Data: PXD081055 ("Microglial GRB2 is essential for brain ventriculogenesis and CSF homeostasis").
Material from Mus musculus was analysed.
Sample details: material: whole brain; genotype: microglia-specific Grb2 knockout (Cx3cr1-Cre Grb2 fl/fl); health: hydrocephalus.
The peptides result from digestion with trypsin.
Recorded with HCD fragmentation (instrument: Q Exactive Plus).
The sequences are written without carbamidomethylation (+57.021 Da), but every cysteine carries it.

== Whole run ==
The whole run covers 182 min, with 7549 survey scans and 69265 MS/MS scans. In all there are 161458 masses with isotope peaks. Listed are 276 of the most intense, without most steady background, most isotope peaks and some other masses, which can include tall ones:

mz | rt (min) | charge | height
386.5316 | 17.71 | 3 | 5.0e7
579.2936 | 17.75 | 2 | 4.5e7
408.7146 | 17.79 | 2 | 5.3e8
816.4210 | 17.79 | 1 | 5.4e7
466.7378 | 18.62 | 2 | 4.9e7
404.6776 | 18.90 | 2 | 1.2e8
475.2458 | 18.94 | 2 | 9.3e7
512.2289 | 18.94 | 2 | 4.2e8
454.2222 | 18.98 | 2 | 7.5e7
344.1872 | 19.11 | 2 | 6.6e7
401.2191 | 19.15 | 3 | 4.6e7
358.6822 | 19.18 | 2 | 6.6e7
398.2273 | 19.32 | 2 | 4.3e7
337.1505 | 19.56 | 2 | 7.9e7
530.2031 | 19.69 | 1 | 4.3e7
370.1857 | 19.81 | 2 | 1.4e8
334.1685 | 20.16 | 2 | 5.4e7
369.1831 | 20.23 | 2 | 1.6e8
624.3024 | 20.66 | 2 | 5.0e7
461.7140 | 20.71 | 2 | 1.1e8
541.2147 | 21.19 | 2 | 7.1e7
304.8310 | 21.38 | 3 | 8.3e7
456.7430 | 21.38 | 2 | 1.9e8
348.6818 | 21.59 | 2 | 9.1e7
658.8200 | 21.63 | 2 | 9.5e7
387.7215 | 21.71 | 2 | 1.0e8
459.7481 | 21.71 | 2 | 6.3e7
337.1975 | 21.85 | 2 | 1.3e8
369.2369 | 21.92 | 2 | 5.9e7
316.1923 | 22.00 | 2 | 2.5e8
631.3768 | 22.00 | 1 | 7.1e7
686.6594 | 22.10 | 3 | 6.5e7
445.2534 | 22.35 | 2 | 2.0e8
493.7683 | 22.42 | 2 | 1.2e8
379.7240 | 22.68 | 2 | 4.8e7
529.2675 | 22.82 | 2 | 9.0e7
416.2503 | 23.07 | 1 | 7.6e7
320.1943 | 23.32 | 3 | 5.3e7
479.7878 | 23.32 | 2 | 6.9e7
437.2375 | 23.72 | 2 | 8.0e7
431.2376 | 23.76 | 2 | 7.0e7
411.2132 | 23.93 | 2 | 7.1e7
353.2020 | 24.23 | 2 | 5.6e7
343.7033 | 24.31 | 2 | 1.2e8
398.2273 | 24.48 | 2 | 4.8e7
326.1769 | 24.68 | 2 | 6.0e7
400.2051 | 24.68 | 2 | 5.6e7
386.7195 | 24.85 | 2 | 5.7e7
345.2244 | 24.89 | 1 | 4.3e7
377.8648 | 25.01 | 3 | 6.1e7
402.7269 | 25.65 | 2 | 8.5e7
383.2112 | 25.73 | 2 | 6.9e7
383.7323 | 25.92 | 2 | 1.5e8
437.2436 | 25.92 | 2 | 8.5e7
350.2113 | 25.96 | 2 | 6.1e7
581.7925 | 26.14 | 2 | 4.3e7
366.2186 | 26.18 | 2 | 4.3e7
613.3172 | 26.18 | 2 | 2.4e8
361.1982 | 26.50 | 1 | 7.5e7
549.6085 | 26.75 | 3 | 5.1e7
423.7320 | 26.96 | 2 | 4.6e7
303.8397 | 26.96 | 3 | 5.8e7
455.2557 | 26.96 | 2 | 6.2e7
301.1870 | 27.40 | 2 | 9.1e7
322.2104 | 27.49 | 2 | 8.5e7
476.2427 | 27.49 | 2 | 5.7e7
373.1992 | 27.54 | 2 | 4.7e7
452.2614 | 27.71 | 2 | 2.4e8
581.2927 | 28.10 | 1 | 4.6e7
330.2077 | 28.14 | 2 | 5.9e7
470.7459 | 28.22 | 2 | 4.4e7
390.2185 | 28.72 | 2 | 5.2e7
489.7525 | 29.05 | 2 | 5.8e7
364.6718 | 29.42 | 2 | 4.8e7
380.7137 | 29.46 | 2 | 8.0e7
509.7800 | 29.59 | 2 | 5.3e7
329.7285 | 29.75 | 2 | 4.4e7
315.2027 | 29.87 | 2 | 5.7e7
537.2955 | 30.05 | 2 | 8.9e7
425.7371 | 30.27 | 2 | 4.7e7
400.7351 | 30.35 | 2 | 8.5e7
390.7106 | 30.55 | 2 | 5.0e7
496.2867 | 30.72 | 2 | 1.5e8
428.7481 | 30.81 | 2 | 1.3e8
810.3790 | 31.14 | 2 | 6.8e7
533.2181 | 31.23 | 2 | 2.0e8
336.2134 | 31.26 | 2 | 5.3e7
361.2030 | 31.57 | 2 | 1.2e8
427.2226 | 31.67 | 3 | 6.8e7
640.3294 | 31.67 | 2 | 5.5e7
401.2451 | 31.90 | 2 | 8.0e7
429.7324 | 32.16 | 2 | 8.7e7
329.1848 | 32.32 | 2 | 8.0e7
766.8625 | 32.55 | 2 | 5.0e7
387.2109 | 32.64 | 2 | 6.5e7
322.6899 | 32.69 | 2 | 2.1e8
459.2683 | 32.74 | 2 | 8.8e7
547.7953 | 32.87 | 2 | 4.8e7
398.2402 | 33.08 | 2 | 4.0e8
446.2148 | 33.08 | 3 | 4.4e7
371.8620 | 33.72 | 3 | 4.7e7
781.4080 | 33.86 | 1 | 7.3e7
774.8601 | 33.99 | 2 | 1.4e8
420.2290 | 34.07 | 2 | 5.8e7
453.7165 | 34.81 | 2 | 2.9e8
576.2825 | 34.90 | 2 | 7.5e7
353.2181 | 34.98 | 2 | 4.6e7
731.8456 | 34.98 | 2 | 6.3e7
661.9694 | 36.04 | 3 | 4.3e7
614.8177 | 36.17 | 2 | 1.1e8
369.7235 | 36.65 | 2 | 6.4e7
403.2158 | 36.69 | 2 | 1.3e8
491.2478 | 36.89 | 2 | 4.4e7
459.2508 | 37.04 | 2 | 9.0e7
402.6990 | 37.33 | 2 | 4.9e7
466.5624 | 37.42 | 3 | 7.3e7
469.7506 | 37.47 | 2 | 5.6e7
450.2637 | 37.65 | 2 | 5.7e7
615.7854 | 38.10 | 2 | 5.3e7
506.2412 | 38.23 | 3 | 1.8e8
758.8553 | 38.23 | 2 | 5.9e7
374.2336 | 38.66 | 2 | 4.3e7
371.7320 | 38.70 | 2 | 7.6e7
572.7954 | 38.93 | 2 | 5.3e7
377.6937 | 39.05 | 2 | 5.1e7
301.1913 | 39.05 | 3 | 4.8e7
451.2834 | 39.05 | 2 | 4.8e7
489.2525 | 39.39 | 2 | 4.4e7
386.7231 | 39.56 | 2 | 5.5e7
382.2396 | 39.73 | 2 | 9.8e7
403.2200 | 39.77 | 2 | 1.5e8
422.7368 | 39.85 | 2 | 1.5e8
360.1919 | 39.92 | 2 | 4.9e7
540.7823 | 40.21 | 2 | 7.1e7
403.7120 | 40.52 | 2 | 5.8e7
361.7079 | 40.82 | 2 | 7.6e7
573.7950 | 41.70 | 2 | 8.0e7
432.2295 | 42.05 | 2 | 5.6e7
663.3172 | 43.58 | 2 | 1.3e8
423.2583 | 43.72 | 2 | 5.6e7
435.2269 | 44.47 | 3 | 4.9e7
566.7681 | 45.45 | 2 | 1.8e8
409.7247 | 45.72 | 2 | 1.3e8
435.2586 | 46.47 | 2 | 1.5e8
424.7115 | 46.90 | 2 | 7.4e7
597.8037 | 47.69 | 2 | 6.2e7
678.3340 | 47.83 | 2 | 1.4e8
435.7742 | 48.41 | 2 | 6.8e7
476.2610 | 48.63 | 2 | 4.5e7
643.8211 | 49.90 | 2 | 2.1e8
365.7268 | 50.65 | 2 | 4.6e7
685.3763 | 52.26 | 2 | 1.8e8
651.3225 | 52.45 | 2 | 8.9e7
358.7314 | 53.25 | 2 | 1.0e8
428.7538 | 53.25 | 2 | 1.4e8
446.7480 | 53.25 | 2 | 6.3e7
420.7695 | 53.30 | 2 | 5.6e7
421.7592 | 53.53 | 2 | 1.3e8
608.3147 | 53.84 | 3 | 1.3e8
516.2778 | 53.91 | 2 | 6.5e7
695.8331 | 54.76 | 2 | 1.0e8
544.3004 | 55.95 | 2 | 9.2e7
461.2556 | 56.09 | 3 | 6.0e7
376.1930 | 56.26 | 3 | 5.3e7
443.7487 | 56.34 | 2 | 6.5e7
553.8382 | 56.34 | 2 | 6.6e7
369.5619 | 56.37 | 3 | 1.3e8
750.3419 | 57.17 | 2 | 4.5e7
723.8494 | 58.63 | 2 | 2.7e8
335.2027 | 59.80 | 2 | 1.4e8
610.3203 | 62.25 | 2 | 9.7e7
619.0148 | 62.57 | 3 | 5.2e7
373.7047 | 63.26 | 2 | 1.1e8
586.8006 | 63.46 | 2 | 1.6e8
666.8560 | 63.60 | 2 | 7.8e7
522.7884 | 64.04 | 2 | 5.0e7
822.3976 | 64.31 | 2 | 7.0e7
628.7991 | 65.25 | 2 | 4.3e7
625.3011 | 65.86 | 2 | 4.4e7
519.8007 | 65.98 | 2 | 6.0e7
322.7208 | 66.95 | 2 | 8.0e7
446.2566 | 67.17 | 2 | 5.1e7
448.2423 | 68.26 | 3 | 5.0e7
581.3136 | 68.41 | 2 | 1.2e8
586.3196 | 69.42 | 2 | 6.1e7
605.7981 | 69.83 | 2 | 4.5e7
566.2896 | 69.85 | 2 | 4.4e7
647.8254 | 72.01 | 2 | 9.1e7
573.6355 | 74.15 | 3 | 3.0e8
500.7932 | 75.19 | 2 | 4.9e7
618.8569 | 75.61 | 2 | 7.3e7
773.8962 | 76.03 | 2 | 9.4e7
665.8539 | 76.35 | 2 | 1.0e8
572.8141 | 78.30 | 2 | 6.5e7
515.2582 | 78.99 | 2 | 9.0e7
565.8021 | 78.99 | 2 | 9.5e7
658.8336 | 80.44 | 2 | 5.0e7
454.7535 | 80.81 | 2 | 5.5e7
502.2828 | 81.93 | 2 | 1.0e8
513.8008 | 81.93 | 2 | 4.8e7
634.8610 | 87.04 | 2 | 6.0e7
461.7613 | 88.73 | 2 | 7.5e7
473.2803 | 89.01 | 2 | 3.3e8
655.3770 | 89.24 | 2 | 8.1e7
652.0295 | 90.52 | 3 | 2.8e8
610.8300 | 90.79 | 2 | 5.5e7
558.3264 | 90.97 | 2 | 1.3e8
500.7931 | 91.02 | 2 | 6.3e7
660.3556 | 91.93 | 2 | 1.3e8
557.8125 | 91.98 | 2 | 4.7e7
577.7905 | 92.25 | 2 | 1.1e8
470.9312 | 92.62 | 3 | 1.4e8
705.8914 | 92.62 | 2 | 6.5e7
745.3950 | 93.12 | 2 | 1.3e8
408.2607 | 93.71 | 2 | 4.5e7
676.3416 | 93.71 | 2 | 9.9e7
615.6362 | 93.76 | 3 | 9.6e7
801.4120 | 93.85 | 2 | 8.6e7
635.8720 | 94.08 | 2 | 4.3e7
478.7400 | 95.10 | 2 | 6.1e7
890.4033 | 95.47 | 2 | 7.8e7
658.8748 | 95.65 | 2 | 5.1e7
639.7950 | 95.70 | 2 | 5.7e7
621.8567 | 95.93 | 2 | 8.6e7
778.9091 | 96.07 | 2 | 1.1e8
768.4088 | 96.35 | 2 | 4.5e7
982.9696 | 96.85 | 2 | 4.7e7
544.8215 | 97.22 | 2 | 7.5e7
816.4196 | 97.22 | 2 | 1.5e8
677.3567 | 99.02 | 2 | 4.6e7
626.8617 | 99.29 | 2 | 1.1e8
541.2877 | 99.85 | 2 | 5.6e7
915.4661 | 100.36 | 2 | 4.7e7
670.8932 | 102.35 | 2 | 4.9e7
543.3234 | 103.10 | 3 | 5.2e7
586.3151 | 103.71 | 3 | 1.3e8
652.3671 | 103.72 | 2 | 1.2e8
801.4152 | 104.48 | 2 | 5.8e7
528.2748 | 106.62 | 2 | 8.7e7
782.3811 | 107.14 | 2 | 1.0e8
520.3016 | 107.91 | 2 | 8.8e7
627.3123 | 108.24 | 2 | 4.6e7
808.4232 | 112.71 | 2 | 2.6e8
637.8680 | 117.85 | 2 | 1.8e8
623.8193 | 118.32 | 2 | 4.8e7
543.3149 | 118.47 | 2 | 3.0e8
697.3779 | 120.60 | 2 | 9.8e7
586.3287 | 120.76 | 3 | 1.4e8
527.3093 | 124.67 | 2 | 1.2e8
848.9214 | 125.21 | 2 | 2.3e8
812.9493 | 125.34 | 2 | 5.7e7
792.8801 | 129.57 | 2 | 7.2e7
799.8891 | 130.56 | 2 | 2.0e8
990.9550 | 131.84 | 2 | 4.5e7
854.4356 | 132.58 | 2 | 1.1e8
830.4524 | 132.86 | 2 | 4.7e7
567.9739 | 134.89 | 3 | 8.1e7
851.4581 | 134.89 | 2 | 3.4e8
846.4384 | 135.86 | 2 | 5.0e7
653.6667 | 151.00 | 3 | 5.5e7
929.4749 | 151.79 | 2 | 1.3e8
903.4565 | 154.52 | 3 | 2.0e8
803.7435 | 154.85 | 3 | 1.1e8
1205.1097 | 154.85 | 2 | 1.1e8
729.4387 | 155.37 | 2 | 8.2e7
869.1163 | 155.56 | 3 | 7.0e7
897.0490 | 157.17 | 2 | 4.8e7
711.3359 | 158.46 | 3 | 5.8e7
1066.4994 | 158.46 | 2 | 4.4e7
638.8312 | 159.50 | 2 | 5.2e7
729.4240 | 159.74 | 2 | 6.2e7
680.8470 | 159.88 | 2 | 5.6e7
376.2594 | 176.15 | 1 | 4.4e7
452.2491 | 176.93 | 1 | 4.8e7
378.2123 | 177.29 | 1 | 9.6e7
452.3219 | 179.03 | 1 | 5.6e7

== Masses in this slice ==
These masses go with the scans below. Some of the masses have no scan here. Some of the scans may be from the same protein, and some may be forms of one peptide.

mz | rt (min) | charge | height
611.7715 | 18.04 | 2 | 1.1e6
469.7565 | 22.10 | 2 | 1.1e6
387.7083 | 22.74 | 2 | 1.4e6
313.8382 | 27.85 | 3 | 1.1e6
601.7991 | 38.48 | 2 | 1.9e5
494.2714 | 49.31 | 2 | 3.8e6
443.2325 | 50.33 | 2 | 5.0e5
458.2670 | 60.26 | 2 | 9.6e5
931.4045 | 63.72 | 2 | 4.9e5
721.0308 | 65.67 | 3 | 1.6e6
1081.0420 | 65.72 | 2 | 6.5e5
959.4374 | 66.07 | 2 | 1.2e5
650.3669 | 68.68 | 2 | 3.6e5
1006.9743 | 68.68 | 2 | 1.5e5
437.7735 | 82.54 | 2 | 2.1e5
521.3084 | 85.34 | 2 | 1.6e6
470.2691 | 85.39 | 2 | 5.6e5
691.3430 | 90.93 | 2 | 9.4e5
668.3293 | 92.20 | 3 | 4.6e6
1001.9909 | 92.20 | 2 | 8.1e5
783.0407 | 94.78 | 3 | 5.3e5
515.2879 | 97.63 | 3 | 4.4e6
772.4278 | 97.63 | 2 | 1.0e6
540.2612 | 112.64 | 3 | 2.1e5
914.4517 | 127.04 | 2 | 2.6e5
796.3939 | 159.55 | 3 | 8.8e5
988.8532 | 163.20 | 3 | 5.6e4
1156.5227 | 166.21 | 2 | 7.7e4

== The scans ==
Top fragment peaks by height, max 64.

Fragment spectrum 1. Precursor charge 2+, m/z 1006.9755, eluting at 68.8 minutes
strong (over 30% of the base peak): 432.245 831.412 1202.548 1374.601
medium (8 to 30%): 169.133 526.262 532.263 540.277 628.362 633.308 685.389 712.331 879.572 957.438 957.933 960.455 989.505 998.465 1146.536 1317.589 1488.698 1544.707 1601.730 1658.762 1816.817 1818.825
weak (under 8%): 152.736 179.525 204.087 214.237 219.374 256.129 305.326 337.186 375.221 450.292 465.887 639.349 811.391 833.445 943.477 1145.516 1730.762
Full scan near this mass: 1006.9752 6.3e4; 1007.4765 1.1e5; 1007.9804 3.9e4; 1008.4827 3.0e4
Peptide matches:
#1 VPSAGGGIGDGGQEPTTGNWR (0.99)
Protein: Dynamin-1-like protein (Dnm1l, Q8K1M6)
Annotated peaks: 169.133 (a2+), 256.129 (int. PSA), 337.186 (b4-H2O+), 526.262 (b7+), 532.263 (y4+), 633.308 (y5+), 639.349 (b8+), 811.391 (b10+), 831.412 (y7+), 957.438 (y20++), 957.933 (y20++ M+1), 960.455 (y8+), 998.465 (precursor-NH3++), 1145.516 (y10+), 1202.548 (y11+), 1317.589 (y12+), 1374.601 (y13+), 1544.707 (y15+), 1601.730 (y16+), 1658.762 (y17+), 1816.817 (y19+)

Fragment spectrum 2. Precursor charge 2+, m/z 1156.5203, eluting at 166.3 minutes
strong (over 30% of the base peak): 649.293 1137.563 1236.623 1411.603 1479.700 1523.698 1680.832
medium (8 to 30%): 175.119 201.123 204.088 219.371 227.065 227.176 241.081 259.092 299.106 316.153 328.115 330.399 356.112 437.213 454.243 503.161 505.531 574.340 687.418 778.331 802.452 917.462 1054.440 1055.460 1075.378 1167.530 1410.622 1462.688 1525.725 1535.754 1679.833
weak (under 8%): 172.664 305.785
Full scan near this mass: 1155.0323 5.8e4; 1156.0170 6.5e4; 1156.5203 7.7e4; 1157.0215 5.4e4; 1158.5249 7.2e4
Peptide matches:
#1 EDDLDSLINEIFEEPDFDR via the M+1 peak (0.90)
Protein: Cilia- and flagella-associated protein 418 (Cfap418, Q3UJP5)
Annotated peaks: 175.119 (y1+), 227.065 (b2-H2O+), 437.213 (y3+), 649.293 (y5+), 778.331 (y6+), 1054.440 (y8+), 1167.530 (y9+), 1410.622 (y11+), 1523.698 (y12+)

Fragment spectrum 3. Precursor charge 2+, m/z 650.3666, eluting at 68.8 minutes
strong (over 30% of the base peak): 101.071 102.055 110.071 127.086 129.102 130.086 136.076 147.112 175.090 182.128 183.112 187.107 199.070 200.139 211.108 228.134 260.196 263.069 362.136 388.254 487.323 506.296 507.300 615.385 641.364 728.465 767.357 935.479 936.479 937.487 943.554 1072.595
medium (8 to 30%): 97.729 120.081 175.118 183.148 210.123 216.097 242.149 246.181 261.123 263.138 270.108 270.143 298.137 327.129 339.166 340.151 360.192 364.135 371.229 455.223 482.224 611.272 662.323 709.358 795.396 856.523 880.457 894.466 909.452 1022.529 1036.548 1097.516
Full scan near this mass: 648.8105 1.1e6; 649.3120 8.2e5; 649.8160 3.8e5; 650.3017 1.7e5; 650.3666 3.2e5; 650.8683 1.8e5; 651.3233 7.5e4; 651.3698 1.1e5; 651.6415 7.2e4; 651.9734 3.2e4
Peptide matches:
#1 QVESQLQVQLK (0.99)
Protein: RING finger protein 214 (Rnf214, Q8BFU3)
Annotated peaks: 101.071 (a1+), 102.055 (imm E), 129.102 (y1-H2O+), 130.086 (y1-NH3+), 147.112 (y1+), 200.139 (a2+), 210.123 (b2-H2O+), 211.108 (b2-NH3+), 228.134 (b2+), 260.196 (y2+), 339.166 (b3-H2O+), 340.151 (b3-NH3+), 371.229 (y3-NH3+), 388.254 (y3+), 487.323 (y4+), 615.385 (y5+), 641.364 (precursor-H2O++), 728.465 (y6+), 795.396 (b7-H2O+), 856.523 (y7+), 894.466 (b8-H2O+), 943.554 (y8+), 1022.529 (b9-H2O+), 1072.595 (y9+)

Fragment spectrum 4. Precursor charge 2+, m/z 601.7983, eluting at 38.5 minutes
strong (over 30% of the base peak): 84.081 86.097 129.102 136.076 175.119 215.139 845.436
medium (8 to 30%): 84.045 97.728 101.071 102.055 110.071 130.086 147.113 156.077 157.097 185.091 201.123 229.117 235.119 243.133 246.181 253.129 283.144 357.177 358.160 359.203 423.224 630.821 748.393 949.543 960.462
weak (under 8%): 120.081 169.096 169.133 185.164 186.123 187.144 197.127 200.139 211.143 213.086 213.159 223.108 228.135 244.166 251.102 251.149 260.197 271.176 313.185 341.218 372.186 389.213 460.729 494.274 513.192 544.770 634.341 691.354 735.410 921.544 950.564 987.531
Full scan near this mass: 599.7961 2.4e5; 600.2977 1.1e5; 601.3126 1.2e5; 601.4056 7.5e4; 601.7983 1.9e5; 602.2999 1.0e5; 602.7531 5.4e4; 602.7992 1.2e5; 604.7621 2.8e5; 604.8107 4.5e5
Peptide matches:
#1 LEDPGGLEGSTK (0.99)
Protein: Protein phosphatase 1 regulatory subunit 12B (Ppp1r12b, Q8BG95)
Annotated peaks: 84.045 (imm E-H2O), 84.081 (imm K-NH3), 86.097 (imm L/I), 102.055 (imm E), 129.102 (y1-H2O+), 130.086 (y1-NH3+), 147.113 (y1+), 215.139 (a2+), 228.135 (int. GGL), 243.133 (b2+), 357.177 (int. GGLE), 358.160 (b3+), 423.224 (y9++), 634.341 (y6+), 691.354 (y7+), 845.436 (y9+), 960.462 (y10+)

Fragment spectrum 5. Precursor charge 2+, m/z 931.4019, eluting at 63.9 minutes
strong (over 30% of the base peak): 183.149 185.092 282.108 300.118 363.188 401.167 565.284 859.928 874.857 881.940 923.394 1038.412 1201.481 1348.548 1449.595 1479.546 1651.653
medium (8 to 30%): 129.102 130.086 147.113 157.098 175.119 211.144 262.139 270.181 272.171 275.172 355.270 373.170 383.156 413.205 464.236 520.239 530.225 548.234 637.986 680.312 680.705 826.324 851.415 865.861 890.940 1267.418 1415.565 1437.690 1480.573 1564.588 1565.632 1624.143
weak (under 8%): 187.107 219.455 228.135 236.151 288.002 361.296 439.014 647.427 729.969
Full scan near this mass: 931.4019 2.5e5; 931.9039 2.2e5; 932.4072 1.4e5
Peptide matches:
#1 IPSDTFYDNEDTTTDK (0.99)
Protein: Dystroglycan 1 (Dag1, Q62165)
Annotated peaks: 129.102 (y1-H2O+), 130.086 (y1-NH3+), 147.113 (y1+), 157.098 (int. PS-CO), 183.149 (a2+), 185.092 (int. PS), 211.144 (b2+), 262.139 (y2+), 270.181 (a3+), 282.108 (int. PSD-H2O), 300.118 (int. PSD), 363.188 (y3+), 401.167 (int. PSDT), 413.205 (b4+), 464.236 (y4+), 548.234 (int. PSDTF), 565.284 (y5+), 680.312 (y6+), 826.324 (y14++), 865.861 (y15-H2O++), 874.857 (y15++), 923.394 (y8+), 1038.412 (y9+), 1201.481 (y10+), 1348.548 (y11+), 1449.595 (y12+), 1651.653 (y14+)

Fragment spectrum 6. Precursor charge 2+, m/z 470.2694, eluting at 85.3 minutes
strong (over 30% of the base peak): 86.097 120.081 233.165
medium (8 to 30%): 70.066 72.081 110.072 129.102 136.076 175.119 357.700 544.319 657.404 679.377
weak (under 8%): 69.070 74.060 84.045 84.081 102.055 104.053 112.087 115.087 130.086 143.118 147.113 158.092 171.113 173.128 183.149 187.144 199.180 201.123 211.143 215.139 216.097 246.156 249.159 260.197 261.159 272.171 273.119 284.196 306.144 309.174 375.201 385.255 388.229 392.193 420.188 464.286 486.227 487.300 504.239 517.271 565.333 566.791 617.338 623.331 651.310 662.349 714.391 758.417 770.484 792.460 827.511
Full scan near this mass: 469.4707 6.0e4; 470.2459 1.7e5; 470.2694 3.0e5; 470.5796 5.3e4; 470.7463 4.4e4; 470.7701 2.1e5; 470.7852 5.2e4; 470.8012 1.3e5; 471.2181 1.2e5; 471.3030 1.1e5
Peptide matches:
#1 LFNGTFLK (0.95)
Protein: Vacuolar fusion protein CCZ1 homolog (Ccz1, Q8C1Y8)
Annotated peaks: 74.060 (imm T), 84.081 (imm K-NH3), 86.097 (imm L/I), 120.081 (imm F), 129.102 (y1-H2O+), 130.086 (y1-NH3+), 147.113 (y1+), 233.165 (a2+), 260.197 (y2+), 261.159 (b2+), 273.119 (int. NGT), 306.144 (int. GTF), 375.201 (b3+), 420.188 (int. FNGT), 565.333 (y5+), 662.349 (y6-NH3+), 679.377 (y6+)
Looks chimeric with: LGIIGVVNR [z=2] - 171.113 (b2+), 175.119 (y1+), 284.196 (b3+), 388.229 (y3+), 487.300 (y4+), 544.319 (y5+), 657.404 (y6+), 770.484 (y7+), 827.511 (y8+)

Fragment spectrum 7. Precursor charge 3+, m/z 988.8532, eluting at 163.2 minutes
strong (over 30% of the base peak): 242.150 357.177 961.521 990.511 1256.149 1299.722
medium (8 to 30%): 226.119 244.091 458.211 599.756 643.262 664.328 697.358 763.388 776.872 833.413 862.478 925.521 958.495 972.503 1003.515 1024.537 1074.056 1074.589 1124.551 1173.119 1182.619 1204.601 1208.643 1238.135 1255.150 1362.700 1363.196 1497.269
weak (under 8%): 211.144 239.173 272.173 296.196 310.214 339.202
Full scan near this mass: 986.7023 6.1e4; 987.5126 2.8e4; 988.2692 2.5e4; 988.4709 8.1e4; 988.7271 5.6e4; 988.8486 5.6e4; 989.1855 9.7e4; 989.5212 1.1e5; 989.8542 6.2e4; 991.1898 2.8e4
Peptide matches:
#1 LQDVFNTVGADIIQLPQIVVVGTQSSGK + a calcium ion in place of two protons (+37.947 Da) (site open) (0.40)
Protein: Dynamin-1-like protein (Dnm1l, Q8K1M6), if the peptide is right
Annotated peaks: 242.150 (b2+), 339.202 (int. QLP), 357.177 (b3+), 664.328 (y7+), 763.388 (y8+), 862.478 (y9+), 961.521 (y10+), 1024.537 (y20++), 1074.056 (y21++), 1173.119 (y23-NH3++), 1255.150 (y24++), 1299.722 (y13+)

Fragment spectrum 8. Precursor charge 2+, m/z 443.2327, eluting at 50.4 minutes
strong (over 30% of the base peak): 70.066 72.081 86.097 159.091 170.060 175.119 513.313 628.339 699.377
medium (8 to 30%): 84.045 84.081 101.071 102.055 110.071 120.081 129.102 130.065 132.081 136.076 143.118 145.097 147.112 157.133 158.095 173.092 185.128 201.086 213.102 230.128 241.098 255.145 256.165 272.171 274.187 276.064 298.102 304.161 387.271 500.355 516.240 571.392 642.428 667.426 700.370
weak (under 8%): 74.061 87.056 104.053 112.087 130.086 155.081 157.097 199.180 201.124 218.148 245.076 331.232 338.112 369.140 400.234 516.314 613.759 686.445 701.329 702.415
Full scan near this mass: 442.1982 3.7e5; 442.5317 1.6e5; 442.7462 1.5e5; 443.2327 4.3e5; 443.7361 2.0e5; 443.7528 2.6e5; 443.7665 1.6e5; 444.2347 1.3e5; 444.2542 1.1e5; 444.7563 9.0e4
Peptide matches:
#1 WADLQPR (0.99)
Protein: Intercellular adhesion molecule 5 (Icam5, Q60625)
Annotated peaks: 70.066 (imm P), 84.045 (imm Q-NH3), 86.097 (imm L/I), 101.071 (imm Q), 112.087 (imm R-NH3), 159.091 (imm W), 175.119 (y1+), 230.128 (a2+), 255.145 (y2-NH3+), 272.171 (y2+), 400.234 (y3+), 513.313 (y4+), 628.339 (y5+), 699.377 (y6+)

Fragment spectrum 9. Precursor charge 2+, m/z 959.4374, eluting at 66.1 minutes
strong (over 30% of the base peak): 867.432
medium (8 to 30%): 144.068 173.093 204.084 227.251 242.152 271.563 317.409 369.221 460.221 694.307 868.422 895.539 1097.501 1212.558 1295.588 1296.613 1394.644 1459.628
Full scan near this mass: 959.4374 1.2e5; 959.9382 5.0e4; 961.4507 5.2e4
Peptide matches:
#1 MSLQVM[+15.9949]DTEPEGQSPPR (0.85)
Protein: Phospholipid phosphatase-related protein type 4 (Plppr4, Q7TME0)
Annotated peaks: 369.221 (y3+), 460.221 (b4+), 867.432 (y8+), 1097.501 (y10+), 1212.558 (y11+), 1295.588 (y12-CH4SO+), 1394.644 (y13-CH4SO+)

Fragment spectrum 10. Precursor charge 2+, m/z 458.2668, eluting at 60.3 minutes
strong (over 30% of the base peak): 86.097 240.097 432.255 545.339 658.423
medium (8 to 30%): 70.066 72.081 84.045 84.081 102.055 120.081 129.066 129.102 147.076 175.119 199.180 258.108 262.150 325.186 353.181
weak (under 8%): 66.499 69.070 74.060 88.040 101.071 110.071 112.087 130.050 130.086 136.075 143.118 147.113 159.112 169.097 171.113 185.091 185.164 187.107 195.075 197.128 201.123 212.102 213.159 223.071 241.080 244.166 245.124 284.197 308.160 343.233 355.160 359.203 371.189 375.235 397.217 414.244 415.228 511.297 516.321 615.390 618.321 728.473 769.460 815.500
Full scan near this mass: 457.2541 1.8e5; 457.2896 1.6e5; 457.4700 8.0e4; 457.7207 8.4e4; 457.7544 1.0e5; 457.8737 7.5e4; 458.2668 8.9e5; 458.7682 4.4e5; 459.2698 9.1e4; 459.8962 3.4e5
Peptide matches:
#1 EQIIGLSR (0.99)
Protein: Dystroglycan 1 (Dag1, Q62165)
Annotated peaks: 84.045 (imm E-H2O), 86.097 (imm L/I), 101.071 (imm Q), 102.055 (a1+), 112.087 (imm R-NH3), 143.118 (int. IG-CO), 171.113 (int. IG), 175.119 (y1+), 201.123 (int. LS), 240.097 (b2-H2O+), 241.080 (b2-NH3+), 245.124 (y2-NH3+), 258.108 (b2+), 262.150 (y2+), 284.197 (int. IIG), 353.181 (b3-H2O+), 371.189 (b3+), 375.235 (y3+), 414.244 (y4-H2O+), 415.228 (y4-NH3+), 432.255 (y4+), 545.339 (y5+), 658.423 (y6+), 769.460 (y7-NH3+)

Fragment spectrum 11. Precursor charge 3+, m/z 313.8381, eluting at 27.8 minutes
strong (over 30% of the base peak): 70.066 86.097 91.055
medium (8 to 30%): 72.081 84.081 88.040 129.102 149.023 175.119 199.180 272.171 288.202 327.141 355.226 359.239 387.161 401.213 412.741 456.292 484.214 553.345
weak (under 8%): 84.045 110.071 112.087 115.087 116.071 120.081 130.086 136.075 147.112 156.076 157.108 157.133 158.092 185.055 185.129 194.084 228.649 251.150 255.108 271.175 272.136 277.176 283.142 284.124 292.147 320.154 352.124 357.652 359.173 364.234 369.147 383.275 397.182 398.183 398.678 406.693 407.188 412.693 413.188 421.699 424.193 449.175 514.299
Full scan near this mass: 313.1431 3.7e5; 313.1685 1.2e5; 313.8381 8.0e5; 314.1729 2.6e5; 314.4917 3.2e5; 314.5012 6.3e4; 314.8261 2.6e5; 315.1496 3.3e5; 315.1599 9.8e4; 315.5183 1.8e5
Peptide matches:
#1 DDRPPALR (0.99)
Protein: Dihydropyrimidinase-related protein 1 (Crmp1, Q6P1J1)
Annotated peaks: 70.066 (imm P), 86.097 (imm L/I), 88.040 (a1+), 112.087 (imm R-NH3), 157.108 (y1-H2O+), 157.133 (int. AL-CO), 158.092 (y1-NH3+), 175.119 (y1+), 185.129 (int. AL), 194.084 (b3++), 228.649 (y4++), 271.175 (y2-NH3+), 272.136 (int. DR), 277.176 (y5++), 288.202 (y2+), 355.226 (y6++), 359.239 (y3+), 369.147 (b3-H2O+), 387.161 (b3+), 412.741 (y7++), 456.292 (y4+), 484.214 (b4+), 553.345 (y5+)

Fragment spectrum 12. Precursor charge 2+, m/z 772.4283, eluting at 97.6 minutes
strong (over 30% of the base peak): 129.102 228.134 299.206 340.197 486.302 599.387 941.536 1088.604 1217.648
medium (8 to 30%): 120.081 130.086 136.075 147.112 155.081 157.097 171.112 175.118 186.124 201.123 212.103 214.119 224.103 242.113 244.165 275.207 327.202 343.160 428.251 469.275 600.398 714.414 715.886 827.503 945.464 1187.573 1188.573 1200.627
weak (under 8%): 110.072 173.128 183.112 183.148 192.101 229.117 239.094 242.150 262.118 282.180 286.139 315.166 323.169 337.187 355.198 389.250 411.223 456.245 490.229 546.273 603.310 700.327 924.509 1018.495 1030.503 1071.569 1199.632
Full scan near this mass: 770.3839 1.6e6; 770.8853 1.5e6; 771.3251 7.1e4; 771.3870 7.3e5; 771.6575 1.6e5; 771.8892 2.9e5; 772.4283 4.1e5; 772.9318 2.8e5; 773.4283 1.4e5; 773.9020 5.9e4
Peptide matches:
#1 LGGVEFNIDLPNKK (0.99)
Protein: Copper transport protein ATOX1 (Atox1, O08997)
Annotated peaks: 120.081 (imm F), 129.102 (y1-H2O+), 130.086 (y1-NH3+), 147.112 (y1+), 157.097 (int. GV), 171.112 (b2+), 201.123 (int. VE-CO), 212.103 (int. PN), 214.119 (int. GGV), 228.134 (b3+), 229.117 (int. VE), 262.118 (int. FN), 275.207 (y2+), 286.139 (int. GVE), 299.206 (a4+), 327.202 (b4+), 340.197 (int. PNK), 343.160 (int. NID), 389.250 (y3+), 428.251 (a5+), 456.245 (b5+), 469.275 (y4-NH3+), 486.302 (y4+), 490.229 (int. VEFN), 599.387 (y5+), 603.310 (b6+), 700.327 (b7-NH3+), 714.414 (y6+), 715.886 (y13++), 827.503 (y7+), 924.509 (y8-NH3+), 941.536 (y8+), 945.464 (b9+), 1088.604 (y9+), 1199.632 (y10-H2O+), 1200.627 (y10-NH3+), 1217.648 (y10+)

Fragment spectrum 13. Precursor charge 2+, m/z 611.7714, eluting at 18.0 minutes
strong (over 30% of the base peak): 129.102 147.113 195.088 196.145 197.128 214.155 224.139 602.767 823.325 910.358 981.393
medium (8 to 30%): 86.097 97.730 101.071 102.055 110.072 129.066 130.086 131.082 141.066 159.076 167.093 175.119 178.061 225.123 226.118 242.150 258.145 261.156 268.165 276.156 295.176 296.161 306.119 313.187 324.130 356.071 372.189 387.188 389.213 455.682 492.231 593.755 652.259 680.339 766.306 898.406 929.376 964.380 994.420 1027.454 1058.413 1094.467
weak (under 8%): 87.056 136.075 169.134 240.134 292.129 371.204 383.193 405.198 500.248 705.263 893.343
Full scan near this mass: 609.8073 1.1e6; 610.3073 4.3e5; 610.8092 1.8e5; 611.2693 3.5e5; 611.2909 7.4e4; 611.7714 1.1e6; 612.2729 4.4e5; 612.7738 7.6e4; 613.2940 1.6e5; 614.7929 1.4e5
Peptide matches:
#1 QLASGNCSEEK (0.99)
Protein: RING finger protein 214 (Rnf214, Q8BFU3)
Annotated peaks: 86.097 (imm L/I), 87.056 (imm N), 101.071 (a1+), 102.055 (imm E), 129.102 (y1-H2O+), 130.086 (y1-NH3+), 131.082 (int. AS-CO), 141.066 (int. AS-H2O), 147.113 (y1+), 159.076 (int. AS), 214.155 (a2+), 224.139 (b2-H2O+), 225.123 (b2-NH3+), 242.150 (b2+), 258.145 (y2-H2O+), 276.156 (y2+), 295.176 (b3-H2O+), 296.161 (b3-NH3+), 313.187 (b3+), 383.193 (b4-NH3+), 387.188 (y3-H2O+), 405.198 (y3+), 455.682 (y8++), 492.231 (y4+), 602.767 (precursor-H2O++), 652.259 (y5+), 766.306 (y6+), 823.325 (y7+), 910.358 (y8+), 929.376 (b9-H2O+), 981.393 (y9+), 1058.413 (b10-H2O+)

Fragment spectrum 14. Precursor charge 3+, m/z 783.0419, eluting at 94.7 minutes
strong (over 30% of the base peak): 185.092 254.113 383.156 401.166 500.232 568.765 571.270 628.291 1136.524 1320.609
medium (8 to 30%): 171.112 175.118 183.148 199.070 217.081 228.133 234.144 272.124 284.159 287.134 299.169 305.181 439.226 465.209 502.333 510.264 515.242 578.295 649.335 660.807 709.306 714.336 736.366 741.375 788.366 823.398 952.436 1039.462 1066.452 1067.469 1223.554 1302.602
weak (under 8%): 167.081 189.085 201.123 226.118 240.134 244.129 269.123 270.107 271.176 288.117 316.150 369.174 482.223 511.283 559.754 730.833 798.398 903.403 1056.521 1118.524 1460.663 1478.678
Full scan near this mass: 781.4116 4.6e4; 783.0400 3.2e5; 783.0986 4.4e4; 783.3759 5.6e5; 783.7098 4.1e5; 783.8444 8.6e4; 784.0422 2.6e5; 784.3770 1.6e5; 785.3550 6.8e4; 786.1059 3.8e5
Peptide matches:
#1 [+42.0106]-AASEVAGLGAGTPSPSESSALCASK (0.99)
Protein: RING finger protein 214 (Rnf214, Q8BFU3)
Annotated peaks: 167.081 (b2-H2O+), 171.112 (int. VA), 185.092 (b2+), 189.085 (int. SE-CO), 199.070 (int. SE-H2O), 217.081 (int. SE), 228.133 (int. VAG), 234.144 (y2+), 244.129 (a3+), 254.113 (b3-H2O+), 270.107 (int. ASE-H2O), 272.124 (b3+), 287.134 (int. GAGT), 288.117 (int. ASE), 299.169 (int. AGLG), 305.181 (y3+), 316.150 (int. SEV), 369.174 (int. PSPS), 383.156 (b4-H2O+), 401.166 (b4+), 465.209 (y4+), 482.223 (b5-H2O+), 500.232 (b5+), 559.754 (y11-H2O++), 568.765 (y11++), 571.270 (b6+), 578.295 (y5+), 628.291 (b7+), 649.335 (y6+), 660.807 (y13++), 730.833 (y15-H2O++), 736.366 (y7+), 741.375 (b8+), 798.398 (b9+), 823.398 (y8+), 952.436 (y9+), 1039.462 (y10+), 1136.524 (y11+), 1223.554 (y12+), 1302.602 (y13-H2O+), 1320.609 (y13+), 1460.663 (y15-H2O+), 1478.678 (y15+)

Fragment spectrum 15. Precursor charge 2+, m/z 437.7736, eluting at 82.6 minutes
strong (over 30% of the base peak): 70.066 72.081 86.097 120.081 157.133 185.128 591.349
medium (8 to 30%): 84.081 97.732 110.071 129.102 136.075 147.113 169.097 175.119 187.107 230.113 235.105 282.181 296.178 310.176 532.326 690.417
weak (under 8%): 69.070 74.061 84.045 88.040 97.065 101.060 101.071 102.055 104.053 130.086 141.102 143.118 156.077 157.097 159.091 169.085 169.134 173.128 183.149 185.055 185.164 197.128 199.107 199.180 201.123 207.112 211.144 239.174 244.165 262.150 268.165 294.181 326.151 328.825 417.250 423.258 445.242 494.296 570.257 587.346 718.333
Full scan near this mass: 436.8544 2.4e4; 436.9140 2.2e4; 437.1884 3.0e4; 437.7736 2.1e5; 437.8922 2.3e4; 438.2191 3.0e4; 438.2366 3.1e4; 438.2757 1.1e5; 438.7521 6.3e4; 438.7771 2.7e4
Peptide matches:
#1 ALVPALYK (0.99)
Protein: Hyccin 2 (Hycc2, Q8C729)
Annotated peaks: 70.066 (imm P), 72.081 (imm V), 84.081 (imm K-NH3), 86.097 (imm L/I), 129.102 (y1-H2O+), 130.086 (y1-NH3+), 136.075 (imm Y), 141.102 (int. PA-CO), 147.113 (y1+), 157.133 (a2+), 169.097 (int. PA), 169.134 (int. VP-CO), 185.128 (b2+), 197.128 (int. VP), 268.165 (int. VPA), 282.181 (int. PAL), 296.178 (y5++), 310.176 (y2+), 423.258 (y3+), 445.242 (int. PALY), 494.296 (y4+), 591.349 (y5+), 690.417 (y6+)

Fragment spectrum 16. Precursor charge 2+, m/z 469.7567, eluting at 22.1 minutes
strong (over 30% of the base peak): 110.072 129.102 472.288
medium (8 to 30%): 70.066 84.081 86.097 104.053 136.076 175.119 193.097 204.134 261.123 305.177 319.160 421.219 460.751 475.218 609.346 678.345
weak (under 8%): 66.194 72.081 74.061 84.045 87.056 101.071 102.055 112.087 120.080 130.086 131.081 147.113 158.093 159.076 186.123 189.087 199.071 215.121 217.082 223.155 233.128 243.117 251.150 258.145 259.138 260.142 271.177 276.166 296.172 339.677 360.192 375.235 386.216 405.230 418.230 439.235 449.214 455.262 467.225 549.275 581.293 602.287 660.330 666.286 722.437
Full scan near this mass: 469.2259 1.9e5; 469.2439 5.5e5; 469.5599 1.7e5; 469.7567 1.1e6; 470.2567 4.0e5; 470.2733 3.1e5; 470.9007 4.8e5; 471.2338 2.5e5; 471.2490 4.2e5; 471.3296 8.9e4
Peptide matches:
#1 ESLHPVTR (0.99)
Protein: RING finger protein 214 (Rnf214, Q8BFU3)
Annotated peaks: 70.066 (imm P), 72.081 (imm V), 74.061 (imm T), 84.045 (imm E-H2O), 86.097 (imm L/I), 102.055 (a1+), 110.072 (imm H), 112.087 (imm R-NH3), 158.093 (y1-NH3+), 175.119 (y1+), 189.087 (a2+), 199.071 (b2-H2O+), 217.082 (b2+), 223.155 (int. LH-CO), 251.150 (int. LH), 259.138 (y2-NH3+), 276.166 (y2+), 296.172 (y5-H2O++), 305.177 (y5++), 375.235 (y3+), 405.230 (y7++), 449.214 (b4-H2O+), 455.262 (y4-NH3+), 460.751 (precursor-H2O++), 467.225 (b4+), 472.288 (y4+), 609.346 (y5+), 722.437 (y6+)

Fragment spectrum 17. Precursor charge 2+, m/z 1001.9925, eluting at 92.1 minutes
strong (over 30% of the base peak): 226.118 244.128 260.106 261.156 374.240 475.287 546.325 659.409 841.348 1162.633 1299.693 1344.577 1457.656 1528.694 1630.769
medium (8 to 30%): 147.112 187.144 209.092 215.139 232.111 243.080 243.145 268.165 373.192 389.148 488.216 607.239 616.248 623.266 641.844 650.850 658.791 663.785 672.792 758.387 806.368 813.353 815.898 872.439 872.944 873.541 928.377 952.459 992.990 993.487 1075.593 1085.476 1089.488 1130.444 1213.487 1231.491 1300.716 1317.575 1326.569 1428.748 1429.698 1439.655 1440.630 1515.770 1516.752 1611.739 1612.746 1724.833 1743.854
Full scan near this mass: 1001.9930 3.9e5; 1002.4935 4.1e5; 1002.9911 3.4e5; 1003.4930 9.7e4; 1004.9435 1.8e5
Peptide matches:
#1 VCIDSEHSSDTLLATLNK (0.99)
Protein: Copper transport protein ATOX1 (Atox1, O08997)
Annotated peaks: 147.112 (y1+), 187.144 (int. TL-CO), 215.139 (int. TL), 232.111 (a2+), 243.145 (y2-H2O+), 244.128 (y2-NH3+), 260.106 (b2+), 261.156 (y2+), 373.192 (b3+), 374.240 (y3+), 389.148 (int. CID), 475.287 (y4+), 488.216 (b4+), 546.325 (y5+), 607.239 (b11-H2O++), 616.248 (b11++), 659.409 (y6+), 663.785 (b12-H2O++), 672.792 (b12++), 758.387 (y14++), 806.368 (b15-H2O++), 813.353 (a7+), 815.898 (y15++), 841.348 (b7+), 872.439 (y16++), 872.944 (y16++ M+1), 873.541 (y8+), 928.377 (b8+), 952.459 (y17++), 992.990 (precursor-H2O++), 993.487 (precursor-NH3++), 1075.593 (y10+), 1130.444 (b10+), 1162.633 (y11+), 1213.487 (b11-H2O+), 1231.491 (b11+), 1299.693 (y12+), 1326.569 (b12-H2O+), 1344.577 (b12+), 1428.748 (y13+), 1439.655 (b13-H2O+), 1457.656 (b13+), 1515.770 (y14+), 1528.694 (b14+), 1611.739 (b15-H2O+), 1612.746 (b15-H2O+ M+1), 1724.833 (b16-H2O+), 1743.854 (y16+)

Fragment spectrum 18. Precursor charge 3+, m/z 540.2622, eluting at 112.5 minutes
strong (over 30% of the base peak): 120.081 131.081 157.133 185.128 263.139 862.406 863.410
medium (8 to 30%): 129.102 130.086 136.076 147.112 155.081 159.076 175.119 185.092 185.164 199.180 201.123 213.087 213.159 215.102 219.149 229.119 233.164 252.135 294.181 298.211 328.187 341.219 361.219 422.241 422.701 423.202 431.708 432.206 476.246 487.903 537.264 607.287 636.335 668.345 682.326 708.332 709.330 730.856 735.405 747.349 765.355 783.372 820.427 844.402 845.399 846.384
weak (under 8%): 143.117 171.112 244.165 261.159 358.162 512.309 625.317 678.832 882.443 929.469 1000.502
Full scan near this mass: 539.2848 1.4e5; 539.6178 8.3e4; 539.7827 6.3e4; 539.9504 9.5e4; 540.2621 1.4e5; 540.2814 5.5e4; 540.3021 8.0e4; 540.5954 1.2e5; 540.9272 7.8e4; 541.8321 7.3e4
Peptide matches: unassigned

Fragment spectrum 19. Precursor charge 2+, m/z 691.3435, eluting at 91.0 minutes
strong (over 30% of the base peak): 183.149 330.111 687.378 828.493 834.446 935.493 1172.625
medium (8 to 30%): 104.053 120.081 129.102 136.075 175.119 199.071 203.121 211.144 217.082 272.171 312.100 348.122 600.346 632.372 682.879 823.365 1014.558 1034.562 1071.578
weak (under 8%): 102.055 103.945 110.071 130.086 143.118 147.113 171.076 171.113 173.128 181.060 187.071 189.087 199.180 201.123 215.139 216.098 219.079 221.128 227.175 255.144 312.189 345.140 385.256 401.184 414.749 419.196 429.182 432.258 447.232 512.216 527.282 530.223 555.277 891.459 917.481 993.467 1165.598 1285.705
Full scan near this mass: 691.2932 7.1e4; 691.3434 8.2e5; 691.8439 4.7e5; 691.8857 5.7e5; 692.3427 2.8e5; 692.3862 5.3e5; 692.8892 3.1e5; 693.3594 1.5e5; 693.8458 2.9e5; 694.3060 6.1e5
Peptide matches:
#1 ESMVTFSNTLPR (0.99)
Protein: Phospholipid phosphatase-related protein type 4 (Plppr4, Q7TME0)
Annotated peaks: 102.055 (a1+), 104.053 (imm M), 120.081 (imm F), 173.128 (int. VT-CO), 175.119 (y1+), 183.149 (int. LP-CO), 189.087 (a2+), 199.071 (b2-H2O+), 201.123 (int. VT), 211.144 (int. LP), 215.139 (int. TL), 216.098 (int. NT), 217.082 (b2+), 219.079 (int. SM), 255.144 (y2-NH3+), 272.171 (y2+), 312.189 (int. TLP), 330.111 (b3-H2O+), 348.122 (b3+), 385.256 (y3+), 419.196 (int. SMVT), 429.182 (b4-H2O+), 530.223 (b5-H2O+), 600.346 (y5+), 687.378 (y6+), 834.446 (y7+), 917.481 (y8-H2O+), 935.493 (y8+), 1034.562 (y9+), 1165.598 (y10+)

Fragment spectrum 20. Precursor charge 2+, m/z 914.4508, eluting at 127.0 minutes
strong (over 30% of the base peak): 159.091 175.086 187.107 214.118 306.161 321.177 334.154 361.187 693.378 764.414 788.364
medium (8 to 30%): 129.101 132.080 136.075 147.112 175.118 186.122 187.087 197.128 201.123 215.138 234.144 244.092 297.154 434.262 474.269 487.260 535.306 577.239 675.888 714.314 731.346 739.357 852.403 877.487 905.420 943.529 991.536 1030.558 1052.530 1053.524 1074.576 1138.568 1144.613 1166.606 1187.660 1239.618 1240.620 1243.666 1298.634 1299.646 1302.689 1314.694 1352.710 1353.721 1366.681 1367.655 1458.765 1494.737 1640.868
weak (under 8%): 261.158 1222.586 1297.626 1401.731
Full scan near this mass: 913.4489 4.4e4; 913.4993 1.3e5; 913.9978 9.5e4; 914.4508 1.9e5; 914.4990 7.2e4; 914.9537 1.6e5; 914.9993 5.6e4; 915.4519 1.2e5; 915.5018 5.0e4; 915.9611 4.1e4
Peptide matches:
#1 FWQDLM[+15.9949]NIAGTTLSSK (0.99)
Protein: T-complex protein 1 subunit beta (Cct2, P80314)
Annotated peaks: 129.101 (y1-H2O+), 147.112 (y1+), 159.091 (imm W), 234.144 (y2+), 306.161 (a2+), 321.177 (y3+), 334.154 (b2+), 434.262 (y4+), 487.260 (y10-H2O++), 535.306 (y5+), 577.239 (b4+), 693.378 (y7+), 739.357 (y14-NH3++), 764.414 (y8+), 877.487 (y9+), 991.536 (y10+), 1074.576 (y11-CH4SO+), 1138.568 (y11+), 1187.660 (y12-CH4SO+), 1302.689 (y13-CH4SO+), 1366.681 (y13+), 1494.737 (y14+)

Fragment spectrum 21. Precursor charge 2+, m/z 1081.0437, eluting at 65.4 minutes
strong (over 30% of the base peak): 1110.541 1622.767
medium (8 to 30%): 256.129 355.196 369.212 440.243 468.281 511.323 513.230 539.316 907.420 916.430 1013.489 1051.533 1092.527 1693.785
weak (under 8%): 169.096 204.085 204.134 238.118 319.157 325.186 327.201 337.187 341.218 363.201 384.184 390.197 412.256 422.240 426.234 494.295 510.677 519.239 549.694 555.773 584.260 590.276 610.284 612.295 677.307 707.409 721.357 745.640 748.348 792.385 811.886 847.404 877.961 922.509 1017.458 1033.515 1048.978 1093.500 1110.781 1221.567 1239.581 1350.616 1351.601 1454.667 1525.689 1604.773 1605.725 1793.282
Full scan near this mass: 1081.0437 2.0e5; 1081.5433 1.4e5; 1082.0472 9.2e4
Peptide matches:
#1 VPSALAPASQEPPPAASAEADGK (0.99)
Protein: Dynamin-1-like protein (Dnm1l, Q8K1M6)
Annotated peaks: 169.096 (int. AP), 204.134 (y2+), 238.118 (int. PSA-H2O), 256.129 (int. PSA), 319.157 (y3+), 327.201 (a4+), 337.187 (b4-H2O+), 355.196 (b4+), 363.201 (int. PPPA), 369.212 (int. PSAL), 384.184 (int. PASQ), 390.197 (y4+), 468.281 (b5+), 511.323 (a6+), 513.230 (int. PASQE), 519.239 (y5+), 539.316 (b6+), 555.773 (y12++), 590.276 (y6+), 610.284 (int. PASQEP), 677.307 (y7+), 707.409 (b8+), 748.348 (y8+), 811.886 (y17++), 847.404 (y18++), 916.430 (y10+), 922.509 (b10+), 1013.489 (y11+), 1033.515 (b11-H2O+), 1051.533 (b11+), 1092.527 (y12-H2O+), 1093.500 (y12-NH3+), 1110.541 (y12+), 1221.567 (y13-H2O+), 1239.581 (y13+), 1350.616 (y14-NH3+), 1454.667 (y15+), 1525.689 (y16+), 1604.773 (y17-H2O+), 1605.725 (y17-NH3+), 1622.767 (y17+), 1693.785 (y18+)

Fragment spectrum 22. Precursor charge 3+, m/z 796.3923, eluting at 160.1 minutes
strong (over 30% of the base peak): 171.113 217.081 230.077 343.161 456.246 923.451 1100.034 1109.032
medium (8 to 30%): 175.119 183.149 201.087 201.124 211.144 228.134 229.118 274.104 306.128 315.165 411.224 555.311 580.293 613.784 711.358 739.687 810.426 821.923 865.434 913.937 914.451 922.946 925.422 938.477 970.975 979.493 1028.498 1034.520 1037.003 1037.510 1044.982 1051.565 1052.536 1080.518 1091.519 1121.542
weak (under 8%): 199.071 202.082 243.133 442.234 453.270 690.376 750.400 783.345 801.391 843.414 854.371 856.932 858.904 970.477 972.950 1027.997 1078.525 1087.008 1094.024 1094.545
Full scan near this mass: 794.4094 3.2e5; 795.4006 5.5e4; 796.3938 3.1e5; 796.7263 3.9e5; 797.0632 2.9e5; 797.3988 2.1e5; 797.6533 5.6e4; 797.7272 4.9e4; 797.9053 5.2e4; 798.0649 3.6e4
Peptide matches: no reliable match

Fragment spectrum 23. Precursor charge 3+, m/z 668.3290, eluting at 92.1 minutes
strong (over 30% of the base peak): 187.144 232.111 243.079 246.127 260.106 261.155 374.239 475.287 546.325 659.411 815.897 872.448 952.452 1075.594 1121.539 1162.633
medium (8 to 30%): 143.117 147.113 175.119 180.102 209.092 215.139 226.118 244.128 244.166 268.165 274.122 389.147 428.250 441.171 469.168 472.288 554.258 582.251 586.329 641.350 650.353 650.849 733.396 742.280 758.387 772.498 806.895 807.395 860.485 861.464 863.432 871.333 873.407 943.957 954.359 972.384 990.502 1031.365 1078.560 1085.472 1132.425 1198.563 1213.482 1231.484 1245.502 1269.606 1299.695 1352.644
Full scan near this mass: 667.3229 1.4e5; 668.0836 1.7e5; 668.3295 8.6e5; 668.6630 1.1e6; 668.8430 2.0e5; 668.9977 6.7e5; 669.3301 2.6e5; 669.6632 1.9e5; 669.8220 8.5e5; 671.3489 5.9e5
The same neutral mass as scan 17, in a different charge state and at about the same time. Shared peaks include scan 17's y6+, y10+, y11+, y12+, y14++, y15++, y16++ and y17++.
Peptide matches:
#1 VCIDSEHSSDTLLATLNK (0.99)
Protein: Copper transport protein ATOX1 (Atox1, O08997)
Annotated peaks: 147.113 (y1+), 232.111 (a2+), 244.128 (y2-NH3+), 246.127 (int. CI-CO), 260.106 (b2+), 261.155 (y2+), 274.122 (int. CI), 374.239 (y3+), 389.147 (int. CID), 441.171 (int. SEHS), 469.168 (int. DSEH), 475.287 (y4+), 546.325 (y5+), 641.350 (y12-H2O++), 650.353 (y12++), 650.849 (y12++ M+1), 659.411 (y6+), 758.387 (y14++), 772.498 (y7+), 806.895 (y15-H2O++), 807.395 (y15-NH3++), 815.897 (y15++), 863.432 (y16-H2O++), 872.448 (y16++), 952.452 (y17++), 1075.594 (y10+), 1162.633 (y11+), 1213.482 (b11-H2O+), 1231.484 (b11+), 1299.695 (y12+)
Looks chimeric with: TIMEQFNPSLR [z=2] - 175.119 (y1+), 215.139 (b2+), 472.288 (y4+), 586.329 (y5+), 733.396 (y6+), 990.502 (y8+), 1121.539 (y9+)

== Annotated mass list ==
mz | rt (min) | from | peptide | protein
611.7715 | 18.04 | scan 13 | QLASGNCSEEK | Rnf214
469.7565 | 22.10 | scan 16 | ESLHPVTR | Rnf214
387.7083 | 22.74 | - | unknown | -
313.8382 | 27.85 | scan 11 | DDRPPALR | Crmp1
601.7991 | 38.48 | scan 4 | LEDPGGLEGSTK | Ppp1r12b
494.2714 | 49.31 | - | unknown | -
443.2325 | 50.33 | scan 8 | WADLQPR | Icam5
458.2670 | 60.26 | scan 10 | EQIIGLSR | Dag1
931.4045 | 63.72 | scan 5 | IPSDTFYDNEDTTTDK | Dag1
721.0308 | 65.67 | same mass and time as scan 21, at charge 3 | VPSALAPASQEPPPAASAEADGK | Dnm1l
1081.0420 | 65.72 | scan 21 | VPSALAPASQEPPPAASAEADGK | Dnm1l
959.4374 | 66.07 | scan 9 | MSLQVM[+15.9949]DTEPEGQSPPR | Plppr4
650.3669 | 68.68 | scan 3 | QVESQLQVQLK | Rnf214
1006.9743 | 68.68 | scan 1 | VPSAGGGIGDGGQEPTTGNWR | Dnm1l
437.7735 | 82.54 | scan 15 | ALVPALYK | Hycc2
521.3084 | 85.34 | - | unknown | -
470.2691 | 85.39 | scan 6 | LFNGTFLK | Ccz1
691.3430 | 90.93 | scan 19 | ESMVTFSNTLPR | Plppr4
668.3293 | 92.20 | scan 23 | VCIDSEHSSDTLLATLNK | Atox1
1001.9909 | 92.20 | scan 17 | VCIDSEHSSDTLLATLNK | Atox1
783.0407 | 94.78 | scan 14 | [+42.0106]-AASEVAGLGAGTPSPSESSALCASK | Rnf214
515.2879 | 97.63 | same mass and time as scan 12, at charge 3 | LGGVEFNIDLPNKK | Atox1
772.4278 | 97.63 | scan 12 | LGGVEFNIDLPNKK | Atox1
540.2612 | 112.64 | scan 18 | unknown | -
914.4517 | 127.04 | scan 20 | FWQDLM[+15.9949]NIAGTTLSSK | Cct2
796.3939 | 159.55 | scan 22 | unknown | -
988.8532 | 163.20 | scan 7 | LQDVFNTVGADIIQLPQIVVVGTQSSGK with a calcium ion in place of two protons (+37.947 Da) (unlocalised) (only a guess) | Dnm1l, if the peptide is right
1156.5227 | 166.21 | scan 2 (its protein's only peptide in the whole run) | EDDLDSLINEIFEEPDFDR via the M+1 peak | Cfap418 (rests on one peptide)

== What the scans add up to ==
- Scans 1 and 21: 2 peptides of Dynamin-1-like protein (Dnm1l, Q8K1M6). These scans cover residues 536-558 and 570-590 of its 736 residues. Scan 7 may belong here too.
- Scans 3, 13, 14 and 16: 4 peptides of RING finger protein 214 (Rnf214, Q8BFU3). These scans cover residues 2-26, 126-133, 143-153 and 249-259 of its 668 residues.
- Scans 5 and 10: 2 peptides of Dystroglycan 1 (Dag1, Q62165). These scans cover residues 516-531 and 670-677 of its 893 residues.
- Scans 9 and 19: 2 peptides of Phospholipid phosphatase-related protein type 4 (Plppr4, Q7TME0). These scans cover residues 409-420 and 461-477 of its 766 residues.
- Scans 12, 17 and 23: 2 peptides of Copper transport protein ATOX1 (Atox1, O08997). These scans cover residues 26-57 of its 68 residues.